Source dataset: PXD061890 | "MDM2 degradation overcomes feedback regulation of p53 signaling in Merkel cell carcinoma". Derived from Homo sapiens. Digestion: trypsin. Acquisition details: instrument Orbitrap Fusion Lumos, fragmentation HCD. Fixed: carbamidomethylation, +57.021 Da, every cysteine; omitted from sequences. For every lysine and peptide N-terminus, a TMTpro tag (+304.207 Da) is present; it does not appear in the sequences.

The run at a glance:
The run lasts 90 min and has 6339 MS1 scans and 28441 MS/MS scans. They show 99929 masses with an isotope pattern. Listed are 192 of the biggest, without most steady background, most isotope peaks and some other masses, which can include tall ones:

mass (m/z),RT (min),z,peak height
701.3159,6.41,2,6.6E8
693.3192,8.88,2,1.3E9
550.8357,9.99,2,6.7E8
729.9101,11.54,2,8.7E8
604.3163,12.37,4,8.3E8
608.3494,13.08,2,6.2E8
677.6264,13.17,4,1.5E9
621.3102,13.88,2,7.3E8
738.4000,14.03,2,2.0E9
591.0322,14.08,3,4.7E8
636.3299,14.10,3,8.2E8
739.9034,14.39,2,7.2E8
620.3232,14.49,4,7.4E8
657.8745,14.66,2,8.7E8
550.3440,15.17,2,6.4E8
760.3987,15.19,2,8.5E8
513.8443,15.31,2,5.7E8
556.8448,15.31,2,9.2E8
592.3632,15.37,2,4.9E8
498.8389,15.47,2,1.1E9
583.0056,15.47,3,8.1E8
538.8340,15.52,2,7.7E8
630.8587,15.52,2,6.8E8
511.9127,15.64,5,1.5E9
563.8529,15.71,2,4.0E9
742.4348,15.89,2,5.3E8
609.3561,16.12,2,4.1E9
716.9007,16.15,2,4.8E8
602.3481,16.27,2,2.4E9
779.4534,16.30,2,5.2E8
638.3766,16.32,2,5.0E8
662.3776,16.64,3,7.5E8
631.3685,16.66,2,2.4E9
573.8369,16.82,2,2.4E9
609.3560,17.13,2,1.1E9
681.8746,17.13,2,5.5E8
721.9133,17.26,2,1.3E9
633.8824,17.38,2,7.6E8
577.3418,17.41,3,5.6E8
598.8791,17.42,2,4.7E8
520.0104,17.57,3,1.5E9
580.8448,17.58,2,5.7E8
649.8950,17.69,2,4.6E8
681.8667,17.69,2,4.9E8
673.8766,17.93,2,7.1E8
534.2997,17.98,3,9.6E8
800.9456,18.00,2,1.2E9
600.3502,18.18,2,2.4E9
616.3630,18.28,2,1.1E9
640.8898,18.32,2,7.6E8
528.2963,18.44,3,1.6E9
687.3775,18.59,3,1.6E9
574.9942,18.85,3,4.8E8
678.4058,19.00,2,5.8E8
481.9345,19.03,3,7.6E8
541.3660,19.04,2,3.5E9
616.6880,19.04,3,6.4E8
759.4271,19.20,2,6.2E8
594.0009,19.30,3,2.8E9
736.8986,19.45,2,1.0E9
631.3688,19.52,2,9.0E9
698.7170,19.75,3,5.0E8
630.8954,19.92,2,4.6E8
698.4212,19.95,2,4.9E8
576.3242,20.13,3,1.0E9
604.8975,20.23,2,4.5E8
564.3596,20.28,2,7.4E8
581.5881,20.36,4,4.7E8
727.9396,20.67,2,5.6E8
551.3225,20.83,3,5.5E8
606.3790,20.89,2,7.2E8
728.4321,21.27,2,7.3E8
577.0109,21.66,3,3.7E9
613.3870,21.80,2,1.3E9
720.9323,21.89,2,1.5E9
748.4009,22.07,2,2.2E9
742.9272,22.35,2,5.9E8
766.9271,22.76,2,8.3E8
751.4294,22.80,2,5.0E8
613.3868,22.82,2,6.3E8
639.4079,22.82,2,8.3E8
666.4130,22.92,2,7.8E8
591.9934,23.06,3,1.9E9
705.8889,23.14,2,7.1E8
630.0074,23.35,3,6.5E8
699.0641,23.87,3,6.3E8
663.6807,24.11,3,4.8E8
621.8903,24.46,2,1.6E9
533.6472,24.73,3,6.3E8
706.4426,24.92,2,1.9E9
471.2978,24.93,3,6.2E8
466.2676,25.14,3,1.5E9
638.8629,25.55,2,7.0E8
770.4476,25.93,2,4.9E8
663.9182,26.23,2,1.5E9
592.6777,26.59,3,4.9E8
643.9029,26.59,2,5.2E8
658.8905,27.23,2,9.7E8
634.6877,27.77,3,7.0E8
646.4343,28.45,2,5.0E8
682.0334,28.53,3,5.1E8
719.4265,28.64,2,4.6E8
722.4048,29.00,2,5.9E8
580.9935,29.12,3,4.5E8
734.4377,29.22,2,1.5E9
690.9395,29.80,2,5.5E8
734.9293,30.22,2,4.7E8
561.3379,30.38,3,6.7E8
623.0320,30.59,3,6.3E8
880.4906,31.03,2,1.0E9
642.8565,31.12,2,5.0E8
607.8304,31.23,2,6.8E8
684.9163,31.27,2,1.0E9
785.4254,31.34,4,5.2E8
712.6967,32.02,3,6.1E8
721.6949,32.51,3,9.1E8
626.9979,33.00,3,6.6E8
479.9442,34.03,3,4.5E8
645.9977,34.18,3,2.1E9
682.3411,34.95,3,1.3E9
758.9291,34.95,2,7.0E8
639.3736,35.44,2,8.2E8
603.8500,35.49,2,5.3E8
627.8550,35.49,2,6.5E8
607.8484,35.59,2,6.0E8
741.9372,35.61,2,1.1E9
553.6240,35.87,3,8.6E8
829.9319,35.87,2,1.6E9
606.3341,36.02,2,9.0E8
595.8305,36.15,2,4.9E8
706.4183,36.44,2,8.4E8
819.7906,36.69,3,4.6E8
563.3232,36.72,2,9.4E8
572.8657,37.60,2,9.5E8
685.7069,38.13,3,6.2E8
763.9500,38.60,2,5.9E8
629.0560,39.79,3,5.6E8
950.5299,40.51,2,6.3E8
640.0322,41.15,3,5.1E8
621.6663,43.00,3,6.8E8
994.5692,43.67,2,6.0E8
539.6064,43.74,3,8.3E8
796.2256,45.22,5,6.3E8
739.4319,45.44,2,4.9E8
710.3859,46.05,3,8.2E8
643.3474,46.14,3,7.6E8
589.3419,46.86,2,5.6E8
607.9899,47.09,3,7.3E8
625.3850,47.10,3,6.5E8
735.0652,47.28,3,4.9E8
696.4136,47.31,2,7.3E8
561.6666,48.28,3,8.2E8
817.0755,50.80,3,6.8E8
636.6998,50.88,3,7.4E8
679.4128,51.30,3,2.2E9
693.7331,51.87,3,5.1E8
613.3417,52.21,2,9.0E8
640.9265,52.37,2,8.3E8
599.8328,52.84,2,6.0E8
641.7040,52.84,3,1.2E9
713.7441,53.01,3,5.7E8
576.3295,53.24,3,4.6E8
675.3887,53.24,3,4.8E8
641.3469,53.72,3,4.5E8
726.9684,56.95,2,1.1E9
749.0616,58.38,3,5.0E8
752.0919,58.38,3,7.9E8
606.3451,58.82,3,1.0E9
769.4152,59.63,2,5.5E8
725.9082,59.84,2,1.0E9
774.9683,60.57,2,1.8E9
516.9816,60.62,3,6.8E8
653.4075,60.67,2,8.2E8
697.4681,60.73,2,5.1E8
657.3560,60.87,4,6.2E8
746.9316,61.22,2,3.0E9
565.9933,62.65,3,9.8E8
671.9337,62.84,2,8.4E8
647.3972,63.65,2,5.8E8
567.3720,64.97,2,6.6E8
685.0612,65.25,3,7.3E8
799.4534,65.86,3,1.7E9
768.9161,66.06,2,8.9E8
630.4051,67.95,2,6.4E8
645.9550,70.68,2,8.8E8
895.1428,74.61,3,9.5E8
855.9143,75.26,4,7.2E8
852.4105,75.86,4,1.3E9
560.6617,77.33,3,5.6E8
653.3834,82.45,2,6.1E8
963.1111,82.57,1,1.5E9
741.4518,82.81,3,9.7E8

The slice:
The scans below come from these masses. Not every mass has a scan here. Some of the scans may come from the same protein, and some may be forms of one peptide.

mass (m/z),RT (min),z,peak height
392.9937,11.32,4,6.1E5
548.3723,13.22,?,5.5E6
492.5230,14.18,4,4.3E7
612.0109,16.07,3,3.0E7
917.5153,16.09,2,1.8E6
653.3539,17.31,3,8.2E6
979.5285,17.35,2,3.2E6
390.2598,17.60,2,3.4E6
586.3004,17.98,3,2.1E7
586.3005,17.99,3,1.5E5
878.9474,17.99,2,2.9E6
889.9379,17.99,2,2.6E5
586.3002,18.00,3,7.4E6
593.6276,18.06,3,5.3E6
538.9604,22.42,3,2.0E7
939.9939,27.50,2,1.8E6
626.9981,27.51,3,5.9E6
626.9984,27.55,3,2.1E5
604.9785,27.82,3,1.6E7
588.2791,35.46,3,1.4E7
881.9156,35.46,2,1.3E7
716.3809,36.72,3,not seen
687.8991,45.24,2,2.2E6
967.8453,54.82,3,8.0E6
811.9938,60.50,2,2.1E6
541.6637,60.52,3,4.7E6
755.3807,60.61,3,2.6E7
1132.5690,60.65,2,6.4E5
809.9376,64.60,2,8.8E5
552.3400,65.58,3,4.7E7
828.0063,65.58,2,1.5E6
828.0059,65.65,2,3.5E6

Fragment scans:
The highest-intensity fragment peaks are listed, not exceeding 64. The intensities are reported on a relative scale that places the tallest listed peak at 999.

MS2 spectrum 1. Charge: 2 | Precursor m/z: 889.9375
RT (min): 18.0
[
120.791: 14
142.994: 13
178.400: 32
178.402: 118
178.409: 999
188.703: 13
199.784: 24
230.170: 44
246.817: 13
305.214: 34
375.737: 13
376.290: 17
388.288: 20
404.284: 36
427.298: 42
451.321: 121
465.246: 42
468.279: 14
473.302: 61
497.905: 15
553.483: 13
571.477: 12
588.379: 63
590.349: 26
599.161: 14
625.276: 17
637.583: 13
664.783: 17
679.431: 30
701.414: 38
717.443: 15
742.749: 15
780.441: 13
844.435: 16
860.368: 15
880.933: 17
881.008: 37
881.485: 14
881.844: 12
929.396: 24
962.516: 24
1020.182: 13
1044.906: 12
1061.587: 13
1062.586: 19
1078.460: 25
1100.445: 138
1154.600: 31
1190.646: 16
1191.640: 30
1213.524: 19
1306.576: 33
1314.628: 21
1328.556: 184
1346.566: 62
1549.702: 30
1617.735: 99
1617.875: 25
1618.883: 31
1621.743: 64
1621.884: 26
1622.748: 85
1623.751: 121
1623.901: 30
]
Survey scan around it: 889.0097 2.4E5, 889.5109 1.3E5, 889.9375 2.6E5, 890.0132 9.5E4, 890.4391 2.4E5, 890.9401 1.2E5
Putative IDs:
  CCPGSPDIDK with a sodium ion in place of a proton (+21.982 Da); the site is not settled [probable]
Ion assignments: 451.321 is y1, 679.431 is y3, 1154.600 is y8, 1314.628 is y9, 465.246 is b1, 625.276 is b2, 1100.445 is b7, 1213.524 is b8, 1328.556 is b9, 880.933 is precursor-H2O++, 305.214 is tag ion

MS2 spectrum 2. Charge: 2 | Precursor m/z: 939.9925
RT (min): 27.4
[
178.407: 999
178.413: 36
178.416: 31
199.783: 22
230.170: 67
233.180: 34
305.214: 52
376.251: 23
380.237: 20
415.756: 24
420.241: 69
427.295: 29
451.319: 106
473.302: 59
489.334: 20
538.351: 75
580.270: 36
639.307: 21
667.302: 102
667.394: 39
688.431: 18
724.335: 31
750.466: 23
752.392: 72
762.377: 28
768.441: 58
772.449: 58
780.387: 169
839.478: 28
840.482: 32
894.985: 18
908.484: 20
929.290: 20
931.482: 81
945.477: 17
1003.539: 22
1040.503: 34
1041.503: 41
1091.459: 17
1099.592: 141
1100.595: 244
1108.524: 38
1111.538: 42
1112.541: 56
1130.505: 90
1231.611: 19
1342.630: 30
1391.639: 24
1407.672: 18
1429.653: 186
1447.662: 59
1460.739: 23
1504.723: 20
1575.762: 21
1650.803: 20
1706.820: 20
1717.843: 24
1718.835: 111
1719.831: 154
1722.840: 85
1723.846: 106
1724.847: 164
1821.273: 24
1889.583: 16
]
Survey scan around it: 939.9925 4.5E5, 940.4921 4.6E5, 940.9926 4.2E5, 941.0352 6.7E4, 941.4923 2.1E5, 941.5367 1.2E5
Putative IDs:
  DCSLPYATESK [confident]
Ion assignments: 451.319 is y1, 538.351 is y2, 667.394 is y3, 768.441 is y4, 839.478 is y5, 1099.592 is y7, 420.241 is b1, 580.270 is b2, 667.302 is b3, 780.387 is b4, 1040.503 is b6, 1111.538 is b7, 762.377 is b4-H2O, 639.307 is a3, 752.392 is a4, 931.482 is precursor-NH3++, 305.214 is tag ion, 1041.503 is b6 13C, 1112.541 is b7 13C

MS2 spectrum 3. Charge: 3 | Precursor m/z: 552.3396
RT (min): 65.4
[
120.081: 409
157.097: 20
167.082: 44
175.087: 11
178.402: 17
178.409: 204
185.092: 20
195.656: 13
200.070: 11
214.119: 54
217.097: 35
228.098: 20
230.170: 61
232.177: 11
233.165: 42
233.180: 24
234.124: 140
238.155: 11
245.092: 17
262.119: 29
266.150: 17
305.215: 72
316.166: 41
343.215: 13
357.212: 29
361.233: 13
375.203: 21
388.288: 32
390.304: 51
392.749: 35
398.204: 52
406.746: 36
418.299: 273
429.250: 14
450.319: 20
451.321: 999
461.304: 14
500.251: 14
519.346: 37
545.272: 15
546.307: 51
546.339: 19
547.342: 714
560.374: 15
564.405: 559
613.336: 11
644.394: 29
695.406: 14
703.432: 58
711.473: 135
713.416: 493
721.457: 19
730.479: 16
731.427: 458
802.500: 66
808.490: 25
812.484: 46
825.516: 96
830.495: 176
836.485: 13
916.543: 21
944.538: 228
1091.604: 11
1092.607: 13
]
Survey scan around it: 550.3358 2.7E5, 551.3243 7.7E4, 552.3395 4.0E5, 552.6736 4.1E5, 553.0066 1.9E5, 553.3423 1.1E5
Putative IDs:
  IEPSVNFLK [confident]
Ion assignments: 451.321 is y1, 564.405 is y2, 711.473 is y3, 825.516 is y4, 418.299 is b1, 547.342 is b2, 644.394 is b3, 731.427 is b4, 830.495 is b5, 944.538 is b6, 1091.604 is b7, 808.490 is y4-NH3, 713.416 is b4-H2O, 812.484 is b5-H2O, 390.304 is a1, 519.346 is a2, 703.432 is a4, 802.500 is a5, 916.543 is a6, 546.339 is precursor-H2O+++, 157.097 is int(PS-CO), 167.082 is int(PS-H2O), 185.092 is int(PS), 214.119 is int(VN), 234.124 is int(NF-CO), 262.119 is int(NF), 375.203 is int(NFL), 398.204 is int(PSVN), 545.272 is int(PSVNF), 120.081 is imm. F, 305.215 is tag ion, 1092.607 is b7 13C

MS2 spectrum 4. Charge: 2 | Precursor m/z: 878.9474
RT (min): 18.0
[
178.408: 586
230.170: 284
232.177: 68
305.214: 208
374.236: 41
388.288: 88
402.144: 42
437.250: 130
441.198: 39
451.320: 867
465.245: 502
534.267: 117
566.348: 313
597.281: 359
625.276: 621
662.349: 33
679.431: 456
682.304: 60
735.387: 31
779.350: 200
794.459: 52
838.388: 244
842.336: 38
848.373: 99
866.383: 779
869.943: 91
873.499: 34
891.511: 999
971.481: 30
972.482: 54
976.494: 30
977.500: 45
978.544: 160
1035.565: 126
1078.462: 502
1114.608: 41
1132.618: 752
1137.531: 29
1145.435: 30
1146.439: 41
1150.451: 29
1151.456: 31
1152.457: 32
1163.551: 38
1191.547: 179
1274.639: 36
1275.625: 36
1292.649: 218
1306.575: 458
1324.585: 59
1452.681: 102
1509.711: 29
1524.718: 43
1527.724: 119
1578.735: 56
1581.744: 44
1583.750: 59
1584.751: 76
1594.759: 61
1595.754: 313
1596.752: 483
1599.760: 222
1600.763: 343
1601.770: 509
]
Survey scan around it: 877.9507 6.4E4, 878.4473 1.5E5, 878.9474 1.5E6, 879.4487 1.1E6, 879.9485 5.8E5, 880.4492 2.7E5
Compared with scan 1, the neutral mass is about 21.98 Da lighter. Shared peaks include that scan's b1, b2, y1 and y3. Shifted by that mass: that scan's b7 to 1078.462, b8 to 1191.547, b9 to 1306.575, y8 to 1132.618, y9 to 1292.649.
Putative IDs:
  CCPGSPDIDK [confident]
Ion assignments: 451.320 is y1, 566.348 is y2, 679.431 is y3, 794.459 is y4, 891.511 is y5, 978.544 is y6, 1035.565 is y7, 1132.618 is y8, 1292.649 is y9, 465.245 is b1, 625.276 is b2, 779.350 is b4, 866.383 is b5, 1078.462 is b7, 1191.547 is b8, 1306.575 is b9, 873.499 is y5-H2O, 1114.608 is y8-H2O, 1274.639 is y9-H2O, 1275.625 is y9-NH3, 848.373 is b5-H2O, 437.250 is a1, 597.281 is a2, 838.388 is a5, 1163.551 is a8, 869.943 is precursor-H2O++, 402.144 is int(CPGS), 441.198 is int(PDID), 305.214 is tag ion

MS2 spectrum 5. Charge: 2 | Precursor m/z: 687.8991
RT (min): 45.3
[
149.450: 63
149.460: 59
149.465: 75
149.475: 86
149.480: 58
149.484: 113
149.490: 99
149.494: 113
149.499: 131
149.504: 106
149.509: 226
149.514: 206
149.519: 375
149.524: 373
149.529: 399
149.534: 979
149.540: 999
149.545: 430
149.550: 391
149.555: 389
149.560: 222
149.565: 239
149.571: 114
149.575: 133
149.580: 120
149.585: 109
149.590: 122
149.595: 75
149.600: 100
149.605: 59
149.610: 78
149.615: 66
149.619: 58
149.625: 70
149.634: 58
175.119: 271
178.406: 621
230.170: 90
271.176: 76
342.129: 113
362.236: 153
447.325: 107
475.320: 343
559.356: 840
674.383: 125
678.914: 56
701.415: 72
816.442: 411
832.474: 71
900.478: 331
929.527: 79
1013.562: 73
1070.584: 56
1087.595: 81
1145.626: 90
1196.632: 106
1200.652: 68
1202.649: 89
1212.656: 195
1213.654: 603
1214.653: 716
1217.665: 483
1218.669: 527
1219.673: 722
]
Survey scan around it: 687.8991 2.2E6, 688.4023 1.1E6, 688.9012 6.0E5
Putative IDs:
  GLPEDISALR [confident]
Ion assignments: 175.119 is y1, 559.356 is y5, 674.383 is y6, 900.478 is y8, 1013.562 is y9, 362.236 is b1, 475.320 is b2, 701.415 is b4, 816.442 is b5, 929.527 is b6, 1087.595 is b8, 271.176 is y2-NH3, 447.325 is a2

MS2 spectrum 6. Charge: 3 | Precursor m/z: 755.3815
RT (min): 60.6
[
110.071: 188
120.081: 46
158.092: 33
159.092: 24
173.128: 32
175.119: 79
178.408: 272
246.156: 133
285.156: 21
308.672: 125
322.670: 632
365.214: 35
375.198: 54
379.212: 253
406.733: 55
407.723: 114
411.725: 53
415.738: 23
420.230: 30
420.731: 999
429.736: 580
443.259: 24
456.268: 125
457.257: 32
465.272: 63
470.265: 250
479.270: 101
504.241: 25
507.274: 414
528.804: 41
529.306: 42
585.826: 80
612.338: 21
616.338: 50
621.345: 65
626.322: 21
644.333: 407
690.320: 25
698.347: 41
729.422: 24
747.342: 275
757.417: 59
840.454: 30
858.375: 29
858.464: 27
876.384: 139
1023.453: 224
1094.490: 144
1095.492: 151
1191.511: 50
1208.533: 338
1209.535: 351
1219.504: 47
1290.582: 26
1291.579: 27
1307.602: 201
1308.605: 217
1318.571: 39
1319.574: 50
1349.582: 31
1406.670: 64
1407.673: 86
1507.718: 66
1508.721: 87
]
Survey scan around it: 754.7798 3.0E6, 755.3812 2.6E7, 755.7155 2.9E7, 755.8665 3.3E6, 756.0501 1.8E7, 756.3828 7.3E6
Putative IDs:
  SDHLTVVNAFEGWEEAR [confident]
Ion assignments: 175.119 is y1, 246.156 is y2, 375.198 is y3, 504.241 is y4, 690.320 is y5, 747.342 is y6, 876.384 is y7, 1023.453 is y8, 1094.490 is y9, 1208.533 is y10, 1307.602 is y11, 1406.670 is y12, 1507.718 is y13, 507.274 is b2, 644.333 is b3, 322.670 is b3++, 757.417 is b4, 379.212 is b4++, 858.464 is b5, 429.736 is b5++, 479.270 is b6++, 528.804 is b7++, 585.826 is b8++, 621.345 is b9++, 158.092 is y1-NH3, 858.375 is y7-H2O, 1191.511 is y10-NH3, 1290.582 is y11-NH3, 626.322 is b3-H2O, 840.454 is b5-H2O, 420.731 is b5-H2O++, 470.265 is b6-H2O++, 612.338 is b9-H2O++, 616.338 is a3, 729.422 is a4, 285.156 is int(VNA), 110.071 is imm. H, 120.081 is imm. F, 159.092 is imm. W, 529.306 is b7++ 13C, 1095.492 is y9 13C, 1209.535 is y10 13C, 1291.579 is y11-NH3 13C, 1308.605 is y11 13C, 1407.673 is y12 13C, 1508.721 is y13 13C

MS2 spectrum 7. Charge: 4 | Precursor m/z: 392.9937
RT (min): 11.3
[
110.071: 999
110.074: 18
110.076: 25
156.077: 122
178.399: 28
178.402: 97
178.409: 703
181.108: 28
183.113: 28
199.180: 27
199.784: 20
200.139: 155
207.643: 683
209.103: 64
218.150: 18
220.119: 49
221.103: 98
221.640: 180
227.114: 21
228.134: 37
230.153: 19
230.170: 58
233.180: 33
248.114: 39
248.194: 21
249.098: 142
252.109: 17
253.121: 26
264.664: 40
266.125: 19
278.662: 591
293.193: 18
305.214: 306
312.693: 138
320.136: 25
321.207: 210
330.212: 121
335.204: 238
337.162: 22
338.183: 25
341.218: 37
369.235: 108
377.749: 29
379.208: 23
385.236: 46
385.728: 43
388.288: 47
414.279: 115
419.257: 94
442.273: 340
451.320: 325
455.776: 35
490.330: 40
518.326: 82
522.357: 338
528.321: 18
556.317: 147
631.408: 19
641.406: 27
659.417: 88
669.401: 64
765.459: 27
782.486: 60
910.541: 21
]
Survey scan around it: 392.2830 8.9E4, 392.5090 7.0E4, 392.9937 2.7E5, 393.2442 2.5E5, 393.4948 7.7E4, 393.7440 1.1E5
Putative IDs:
  HNLIQHAK [confident]
Ion assignments: 451.320 is y1, 522.357 is y2, 659.417 is y3, 330.212 is y3++, 442.273 is b1, 221.640 is b1++, 556.317 is b2, 278.662 is b2++, 669.401 is b3, 335.204 is b3++, 782.486 is b4, 910.541 is b5, 455.776 is b5++, 385.728 is y4-NH3++, 765.459 is b4-NH3, 414.279 is a1, 528.321 is a2, 641.406 is a3, 181.108 is int(HA-CO), 200.139 is int(NL-CO), 209.103 is int(HA), 228.134 is int(NL), 266.125 is int(QH), 337.162 is int(QHA), 341.218 is int(NLI), 379.208 is int(IQH), 110.071 is imm. H, 305.214 is tag ion

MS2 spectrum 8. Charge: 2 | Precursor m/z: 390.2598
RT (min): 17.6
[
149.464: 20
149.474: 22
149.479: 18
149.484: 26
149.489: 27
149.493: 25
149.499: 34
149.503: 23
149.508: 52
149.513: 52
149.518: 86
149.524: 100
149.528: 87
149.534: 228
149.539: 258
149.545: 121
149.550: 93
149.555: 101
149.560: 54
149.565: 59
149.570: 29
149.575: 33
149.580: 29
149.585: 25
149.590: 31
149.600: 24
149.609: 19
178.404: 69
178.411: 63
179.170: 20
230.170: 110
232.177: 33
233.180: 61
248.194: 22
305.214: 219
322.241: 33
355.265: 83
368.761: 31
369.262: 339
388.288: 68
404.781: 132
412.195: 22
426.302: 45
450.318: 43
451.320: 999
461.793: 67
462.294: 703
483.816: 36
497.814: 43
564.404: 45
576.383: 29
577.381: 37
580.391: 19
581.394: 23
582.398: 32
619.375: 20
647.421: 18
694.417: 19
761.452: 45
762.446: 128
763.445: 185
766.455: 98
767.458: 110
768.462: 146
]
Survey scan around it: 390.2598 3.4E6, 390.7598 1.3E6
Putative IDs: not identified

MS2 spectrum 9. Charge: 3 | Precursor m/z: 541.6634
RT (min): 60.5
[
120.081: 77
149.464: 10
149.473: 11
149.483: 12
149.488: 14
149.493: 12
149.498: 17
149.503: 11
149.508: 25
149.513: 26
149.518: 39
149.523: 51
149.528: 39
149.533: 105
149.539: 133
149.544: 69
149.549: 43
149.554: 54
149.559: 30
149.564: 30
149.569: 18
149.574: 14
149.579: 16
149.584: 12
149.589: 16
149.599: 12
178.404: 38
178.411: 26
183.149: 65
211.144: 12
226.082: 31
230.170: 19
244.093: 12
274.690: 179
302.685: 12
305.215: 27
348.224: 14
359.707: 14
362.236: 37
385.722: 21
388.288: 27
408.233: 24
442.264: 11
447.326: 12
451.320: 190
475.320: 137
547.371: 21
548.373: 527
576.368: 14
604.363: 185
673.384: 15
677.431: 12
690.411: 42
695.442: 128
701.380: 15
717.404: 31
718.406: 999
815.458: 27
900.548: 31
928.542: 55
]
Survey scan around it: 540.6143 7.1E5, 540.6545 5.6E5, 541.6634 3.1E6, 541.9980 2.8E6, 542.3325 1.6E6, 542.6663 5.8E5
Putative IDs:
  GLENPLFPK [confident]
Ion assignments: 451.320 is y1, 548.373 is y2, 274.690 is y2++, 695.442 is y3, 348.224 is y3++, 362.236 is b1, 475.320 is b2, 604.363 is b3, 718.406 is b4, 815.458 is b5, 928.542 is b6, 677.431 is y3-H2O, 701.380 is b4-NH3, 447.326 is a2, 576.368 is a3, 690.411 is a4, 900.548 is a6, 183.149 is int(PL-CO), 211.144 is int(PL), 226.082 is int(EN-H2O), 244.093 is int(EN), 120.081 is imm. F, 305.215 is tag ion

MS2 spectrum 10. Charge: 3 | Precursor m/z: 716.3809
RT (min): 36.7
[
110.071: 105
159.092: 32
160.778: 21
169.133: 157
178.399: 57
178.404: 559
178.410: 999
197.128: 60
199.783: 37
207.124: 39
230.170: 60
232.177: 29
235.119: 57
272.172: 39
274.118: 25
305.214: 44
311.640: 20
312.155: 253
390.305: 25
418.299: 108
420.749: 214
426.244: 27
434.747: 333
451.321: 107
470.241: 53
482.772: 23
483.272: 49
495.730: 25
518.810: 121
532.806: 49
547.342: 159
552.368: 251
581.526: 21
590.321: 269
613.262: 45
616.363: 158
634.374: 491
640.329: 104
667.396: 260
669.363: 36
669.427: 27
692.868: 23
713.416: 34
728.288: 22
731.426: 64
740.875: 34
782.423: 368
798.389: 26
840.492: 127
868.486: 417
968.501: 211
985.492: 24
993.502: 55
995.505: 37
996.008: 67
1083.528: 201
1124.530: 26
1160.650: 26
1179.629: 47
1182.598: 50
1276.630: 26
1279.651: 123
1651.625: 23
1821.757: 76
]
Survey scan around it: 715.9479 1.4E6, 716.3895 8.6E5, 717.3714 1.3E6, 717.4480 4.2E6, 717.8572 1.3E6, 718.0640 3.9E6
Putative IDs:
  IESPHPVDWN(deam)DTK [confident]
Ion assignments: 451.321 is y1, 552.368 is y2, 667.396 is y3, 782.423 is y4, 968.501 is y5, 1083.528 is y6, 1182.598 is y7, 1279.651 is y8, 640.329 is y8++, 418.299 is b1, 547.342 is b2, 634.374 is b3, 731.426 is b4, 868.486 is b5, 434.747 is b5++, 483.272 is b6++, 532.806 is b7++, 1179.629 is b8, 590.321 is b8++, 740.875 is b10++, 798.389 is b11++, 616.363 is b3-H2O, 713.416 is b4-H2O, 390.305 is a1, 840.492 is a5, 169.133 is int(PV-CO), 197.128 is int(PV), 207.124 is int(PH-CO), 235.119 is int(PH), 312.155 is int(PVD), 613.262 is int(PVDWN(deam)), 728.288 is int(PVDWN(deam)D), 110.071 is imm. H, 159.092 is imm. W, 305.214 is tag ion

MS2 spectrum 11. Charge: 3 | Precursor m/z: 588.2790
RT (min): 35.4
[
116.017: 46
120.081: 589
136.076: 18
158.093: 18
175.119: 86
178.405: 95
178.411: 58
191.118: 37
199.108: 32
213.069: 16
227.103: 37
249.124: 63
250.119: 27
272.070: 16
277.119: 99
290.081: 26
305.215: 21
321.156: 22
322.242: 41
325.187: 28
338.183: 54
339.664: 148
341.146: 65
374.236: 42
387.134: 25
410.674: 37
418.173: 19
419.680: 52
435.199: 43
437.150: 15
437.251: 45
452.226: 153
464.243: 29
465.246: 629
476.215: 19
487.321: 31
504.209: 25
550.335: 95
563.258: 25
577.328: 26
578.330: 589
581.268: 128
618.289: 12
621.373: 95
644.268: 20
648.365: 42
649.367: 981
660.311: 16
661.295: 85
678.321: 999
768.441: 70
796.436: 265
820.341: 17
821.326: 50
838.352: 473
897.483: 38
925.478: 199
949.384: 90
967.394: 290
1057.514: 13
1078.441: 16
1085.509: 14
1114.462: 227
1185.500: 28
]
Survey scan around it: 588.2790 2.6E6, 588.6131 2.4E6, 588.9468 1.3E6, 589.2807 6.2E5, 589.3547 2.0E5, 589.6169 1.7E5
Putative IDs:
  CLAFECPENYR [confident]
Ion assignments: 175.119 is y1, 338.183 is y2, 452.226 is y3, 581.268 is y4, 678.321 is y5, 339.664 is y5++, 838.352 is y6, 419.680 is y6++, 967.394 is y7, 1114.462 is y8, 1185.500 is y9, 465.246 is b1, 578.330 is b2, 649.367 is b3, 796.436 is b4, 925.478 is b5, 1085.509 is b6, 158.093 is y1-NH3, 321.156 is y2-NH3, 435.199 is y3-NH3, 563.258 is y4-H2O, 660.311 is y5-H2O, 661.295 is y5-NH3, 820.341 is y6-H2O, 821.326 is y6-NH3, 410.674 is y6-H2O++, 949.384 is y7-H2O, 437.251 is a1, 550.335 is a2, 621.373 is a3, 768.441 is a4, 897.483 is a5, 1057.514 is a6, 199.108 is int(PE-CO), 227.103 is int(PE), 249.124 is int(FE-CO), 272.070 is int(EC-H2O), 277.119 is int(FE), 290.081 is int(EC), 341.146 is int(PEN), 387.134 is int(ECP), 437.150 is int(FEC), 504.209 is int(PENY), 120.081 is imm. F, 136.076 is imm. Y, 305.215 is tag ion

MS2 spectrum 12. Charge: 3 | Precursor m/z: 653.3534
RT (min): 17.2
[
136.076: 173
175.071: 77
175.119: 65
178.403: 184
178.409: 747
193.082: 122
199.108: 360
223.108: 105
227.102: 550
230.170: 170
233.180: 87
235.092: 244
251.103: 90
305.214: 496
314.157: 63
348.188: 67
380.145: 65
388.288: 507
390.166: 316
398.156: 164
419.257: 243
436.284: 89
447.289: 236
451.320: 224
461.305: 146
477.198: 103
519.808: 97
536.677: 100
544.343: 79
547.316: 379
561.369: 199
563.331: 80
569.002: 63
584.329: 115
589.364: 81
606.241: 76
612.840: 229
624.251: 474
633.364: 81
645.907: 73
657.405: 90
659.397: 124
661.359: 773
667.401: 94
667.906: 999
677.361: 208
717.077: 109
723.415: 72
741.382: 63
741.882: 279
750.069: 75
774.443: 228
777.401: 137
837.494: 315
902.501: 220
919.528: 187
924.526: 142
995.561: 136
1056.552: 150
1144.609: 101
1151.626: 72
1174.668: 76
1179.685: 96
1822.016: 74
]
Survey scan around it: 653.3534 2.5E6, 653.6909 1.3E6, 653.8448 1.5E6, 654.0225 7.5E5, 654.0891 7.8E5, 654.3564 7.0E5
Putative IDs:
  NQNIQKPEYSE [confident]
Ion assignments: 235.092 is y2, 398.156 is y3, 624.251 is y5, 1056.552 is y6, 419.257 is b1, 547.316 is b2, 661.359 is b3, 774.443 is b4, 902.501 is b5, 667.906 is b6++, 380.145 is y3-H2O, 606.241 is y5-H2O, 659.397 is b6-NH3++, 633.364 is a3, 390.166 is int(PEY), 477.198 is int(PEYS), 136.076 is imm. Y, 305.214 is tag ion

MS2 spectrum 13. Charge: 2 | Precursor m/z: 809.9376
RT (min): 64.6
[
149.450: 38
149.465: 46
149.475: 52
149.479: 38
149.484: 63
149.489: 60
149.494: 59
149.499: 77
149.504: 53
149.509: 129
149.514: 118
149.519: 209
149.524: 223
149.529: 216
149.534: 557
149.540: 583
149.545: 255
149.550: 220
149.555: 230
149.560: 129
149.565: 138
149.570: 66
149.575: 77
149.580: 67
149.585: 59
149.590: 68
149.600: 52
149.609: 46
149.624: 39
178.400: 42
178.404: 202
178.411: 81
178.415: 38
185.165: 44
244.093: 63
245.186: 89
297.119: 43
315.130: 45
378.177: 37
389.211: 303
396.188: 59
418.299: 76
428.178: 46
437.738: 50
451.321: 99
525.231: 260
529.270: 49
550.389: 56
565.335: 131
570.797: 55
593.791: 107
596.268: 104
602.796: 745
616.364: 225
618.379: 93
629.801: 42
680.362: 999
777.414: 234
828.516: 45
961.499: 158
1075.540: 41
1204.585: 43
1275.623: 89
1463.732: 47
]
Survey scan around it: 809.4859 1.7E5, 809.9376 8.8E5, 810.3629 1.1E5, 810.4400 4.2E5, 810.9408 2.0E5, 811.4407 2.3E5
Putative IDs:
  LM(ox)DPPSNEAVLL [confident]
Ion assignments: 245.186 is y2, 418.299 is b1, 565.335 is b2, 680.362 is b3, 777.414 is b4, 961.499 is b6, 1075.540 is b7, 1204.585 is b8, 1275.623 is b9, 616.364 is b3-CH4SO, 297.119 is int(NEA-H2O), 315.130 is int(NEA), 396.188 is int(PPSN), 428.178 is int(PSNE), 525.231 is int(PPSNE), 596.268 is int(PPSNEA)

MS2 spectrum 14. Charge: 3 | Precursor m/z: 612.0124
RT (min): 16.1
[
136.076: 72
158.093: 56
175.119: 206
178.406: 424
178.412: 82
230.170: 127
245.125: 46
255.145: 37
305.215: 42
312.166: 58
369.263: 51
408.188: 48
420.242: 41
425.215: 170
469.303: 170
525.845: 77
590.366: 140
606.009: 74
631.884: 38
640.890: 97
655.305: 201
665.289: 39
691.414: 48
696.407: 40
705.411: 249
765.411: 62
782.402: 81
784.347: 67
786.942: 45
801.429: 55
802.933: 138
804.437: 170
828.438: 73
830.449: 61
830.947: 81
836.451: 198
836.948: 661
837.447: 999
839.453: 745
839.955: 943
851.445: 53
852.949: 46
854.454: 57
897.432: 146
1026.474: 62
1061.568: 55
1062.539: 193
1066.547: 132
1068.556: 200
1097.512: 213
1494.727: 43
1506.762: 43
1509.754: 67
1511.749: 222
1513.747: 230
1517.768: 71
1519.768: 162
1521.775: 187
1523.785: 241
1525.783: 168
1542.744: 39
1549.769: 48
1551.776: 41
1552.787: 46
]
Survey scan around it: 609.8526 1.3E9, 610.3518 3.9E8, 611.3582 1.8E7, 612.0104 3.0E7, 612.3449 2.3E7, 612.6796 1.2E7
Putative IDs:
  KAEIETEYSR [confident]
Ion assignments: 175.119 is y1, 425.215 is y3, 655.305 is y5, 784.347 is y6, 897.432 is y7, 1026.474 is y8, 1097.512 is y9, 369.263 is b1++, 469.303 is b3++, 525.845 is b4++, 590.366 is b5++, 640.890 is b6++, 705.411 is b7++, 786.942 is b8++, 158.093 is y1-NH3, 245.125 is y2-NH3, 408.188 is y3-NH3, 631.884 is b6-H2O++, 696.407 is b7-H2O++, 606.009 is precursor-H2O+++, 136.076 is imm. Y, 305.215 is tag ion

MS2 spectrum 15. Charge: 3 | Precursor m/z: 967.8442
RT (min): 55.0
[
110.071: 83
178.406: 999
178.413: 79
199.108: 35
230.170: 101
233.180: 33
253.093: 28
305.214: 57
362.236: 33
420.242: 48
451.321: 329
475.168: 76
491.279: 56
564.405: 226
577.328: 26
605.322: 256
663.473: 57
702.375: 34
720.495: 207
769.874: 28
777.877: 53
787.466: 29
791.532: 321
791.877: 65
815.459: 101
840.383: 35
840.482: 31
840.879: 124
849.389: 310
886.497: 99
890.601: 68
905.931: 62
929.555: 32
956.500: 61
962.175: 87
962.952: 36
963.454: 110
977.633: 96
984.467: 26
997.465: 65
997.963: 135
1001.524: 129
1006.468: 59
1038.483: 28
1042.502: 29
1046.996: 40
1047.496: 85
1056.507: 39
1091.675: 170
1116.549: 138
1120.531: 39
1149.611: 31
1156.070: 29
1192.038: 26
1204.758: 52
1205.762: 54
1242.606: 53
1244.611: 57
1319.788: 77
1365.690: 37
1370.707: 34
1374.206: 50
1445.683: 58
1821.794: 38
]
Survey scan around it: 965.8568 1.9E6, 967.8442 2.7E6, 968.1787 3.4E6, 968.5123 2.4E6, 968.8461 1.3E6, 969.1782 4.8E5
Putative IDs:
  GENPLADDQSNHDINSVAGVLK [confident]
Ion assignments: 451.321 is y1, 564.405 is y2, 663.473 is y3, 720.495 is y4, 791.532 is y5, 890.601 is y6, 977.633 is y7, 1091.675 is y8, 1204.758 is y9, 1319.788 is y10, 362.236 is b1, 491.279 is b2, 605.322 is b3, 702.375 is b4, 815.459 is b5, 886.497 is b6, 1001.524 is b7, 1116.549 is b8, 1244.611 is b9, 1445.683 is b11, 791.877 is b12++, 849.389 is b13++, 905.931 is b14++, 962.952 is b15++, 1006.468 is b16++, 840.383 is b13-H2O++, 840.879 is b13-NH3++, 997.465 is b16-H2O++, 997.963 is b16-NH3++, 1046.996 is b17-H2O++, 1047.496 is b17-NH3++, 577.328 is a3, 787.466 is a5, 962.175 is precursor-NH3+++, 253.093 is int(HD), 110.071 is imm. H, 305.214 is tag ion, 1205.762 is y9 13C

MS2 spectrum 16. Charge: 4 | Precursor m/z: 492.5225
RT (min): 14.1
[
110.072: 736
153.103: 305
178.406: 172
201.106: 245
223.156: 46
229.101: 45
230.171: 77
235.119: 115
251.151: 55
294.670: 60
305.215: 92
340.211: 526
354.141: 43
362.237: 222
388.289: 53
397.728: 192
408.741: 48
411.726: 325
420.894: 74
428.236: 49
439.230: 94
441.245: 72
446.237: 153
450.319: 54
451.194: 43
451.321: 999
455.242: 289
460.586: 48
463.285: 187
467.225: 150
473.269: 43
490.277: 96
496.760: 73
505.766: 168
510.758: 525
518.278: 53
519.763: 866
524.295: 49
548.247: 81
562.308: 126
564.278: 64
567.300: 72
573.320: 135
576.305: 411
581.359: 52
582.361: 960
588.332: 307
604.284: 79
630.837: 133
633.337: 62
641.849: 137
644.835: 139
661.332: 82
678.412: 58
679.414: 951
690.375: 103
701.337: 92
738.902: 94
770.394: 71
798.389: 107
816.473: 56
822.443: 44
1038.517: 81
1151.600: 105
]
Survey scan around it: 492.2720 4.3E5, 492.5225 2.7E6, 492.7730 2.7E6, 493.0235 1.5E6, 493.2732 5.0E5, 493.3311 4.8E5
Putative IDs:
  GEPPHSELHPMK [confident]
Ion assignments: 451.321 is y1, 582.361 is y2, 679.414 is y3, 340.211 is y3++, 816.473 is y4, 408.741 is y4++, 573.320 is y7++, 641.849 is y8++, 428.236 is y8+++, 690.375 is y9++, 460.586 is y9+++, 738.902 is y10++, 362.237 is b1, 588.332 is b3, 822.443 is b5, 411.726 is b5++, 455.242 is b6++, 1038.517 is b7, 519.763 is b7++, 1151.600 is b8, 576.305 is b8++, 644.835 is b9++, 633.337 is y8-NH3++, 473.269 is b2-H2O, 446.237 is b6-H2O++, 510.758 is b7-H2O++, 567.300 is b8-H2O++, 463.285 is a2, 201.106 is int(PM-CO), 223.156 is int(LH-CO), 229.101 is int(PM), 235.119 is int(PH), 251.151 is int(LH), 354.141 is int(HSE), 451.194 is int(PHSE), 467.225 is int(HSEL), 548.247 is int(PPHSE), 564.278 is int(PHSEL), 661.332 is int(PPHSEL), 701.337 is int(PHSELH), 110.072 is imm. H, 305.215 is tag ion

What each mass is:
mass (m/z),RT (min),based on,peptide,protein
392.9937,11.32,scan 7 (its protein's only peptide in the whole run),HNLIQHAK,C3orf38 (rests on one peptide)
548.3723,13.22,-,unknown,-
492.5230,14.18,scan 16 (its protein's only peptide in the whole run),GEPPHSELHPMK,STK24 (rests on one peptide)
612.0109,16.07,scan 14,KAEIETEYSR,SRGAP1
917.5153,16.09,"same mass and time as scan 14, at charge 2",KAEIETEYSR,SRGAP1
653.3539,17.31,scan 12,NQNIQKPEYSE,MGME1
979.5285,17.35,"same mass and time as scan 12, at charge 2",NQNIQKPEYSE,MGME1
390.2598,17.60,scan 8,unknown,-
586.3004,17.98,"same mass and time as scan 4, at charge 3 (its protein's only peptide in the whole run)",CCPGSPDIDK,ESRP1 (rests on one peptide)
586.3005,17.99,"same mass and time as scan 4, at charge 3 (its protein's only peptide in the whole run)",CCPGSPDIDK,ESRP1 (rests on one peptide)
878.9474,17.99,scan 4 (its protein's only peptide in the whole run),CCPGSPDIDK,ESRP1 (rests on one peptide)
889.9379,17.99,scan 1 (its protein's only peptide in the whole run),CCPGSPDIDK with a sodium ion in place of a proton (+21.982 Da) (unlocalised),ESRP1 (rests on one peptide)
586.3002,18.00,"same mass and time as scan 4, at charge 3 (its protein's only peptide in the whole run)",CCPGSPDIDK,ESRP1 (rests on one peptide)
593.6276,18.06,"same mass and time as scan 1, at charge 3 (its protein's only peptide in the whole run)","CCPGSPDIDK plus a sodium ion in place of a proton (+21.982 Da), site not determined",ESRP1 (rests on one peptide)
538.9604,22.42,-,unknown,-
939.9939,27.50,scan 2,DCSLPYATESK,FBLN1
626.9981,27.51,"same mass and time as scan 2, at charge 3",DCSLPYATESK,FBLN1
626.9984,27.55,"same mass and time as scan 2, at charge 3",DCSLPYATESK,FBLN1
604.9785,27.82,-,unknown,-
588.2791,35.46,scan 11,CLAFECPENYR,FBLN1
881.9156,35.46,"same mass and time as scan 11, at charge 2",CLAFECPENYR,FBLN1
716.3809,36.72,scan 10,IESPHPVDWN(deam)DTK,DHX36
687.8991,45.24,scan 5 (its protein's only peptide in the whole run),GLPEDISALR,MFHAS1 (rests on one peptide)
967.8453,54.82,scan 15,GENPLADDQSNHDINSVAGVLK,SRGAP1
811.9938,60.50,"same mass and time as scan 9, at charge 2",GLENPLFPK,SRGAP1 (or a close relative)
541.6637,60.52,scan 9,GLENPLFPK,SRGAP1 (or a close relative)
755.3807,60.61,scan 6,SDHLTVVNAFEGWEEAR,DHX36
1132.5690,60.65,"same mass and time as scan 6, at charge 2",SDHLTVVNAFEGWEEAR,DHX36
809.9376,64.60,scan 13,LM(ox)DPPSNEAVLL,DHX36
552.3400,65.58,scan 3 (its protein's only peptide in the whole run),IEPSVNFLK,LMAN2 (rests on one peptide)
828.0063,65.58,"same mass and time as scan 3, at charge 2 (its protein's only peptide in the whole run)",IEPSVNFLK,LMAN2 (rests on one peptide)
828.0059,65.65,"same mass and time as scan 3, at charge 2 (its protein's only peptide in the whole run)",IEPSVNFLK,LMAN2 (rests on one peptide)

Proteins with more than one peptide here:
- Scans 2 and 11: 2 peptides of Fibulin-1 (FBLN1, P23142). These scans cover residues 49-59 and 551-561 of its 703 residues.
- Scans 6, 10 and 13: 3 peptides of ATP-dependent DNA/RNA helicase DHX36 (DHX36, Q9H2U1). These scans cover residues 658-669, 754-770 and 961-973 of its 1008 residues.
- Scans 9, 14 and 15: 3 peptides of SLIT-ROBO Rho GTPase-activating protein 1 (SRGAP1, Q7Z6B7). These scans cover residues 56-65, 560-581 and 586-594 of its 1085 residues. 1 of the peptides could also come from a close relative.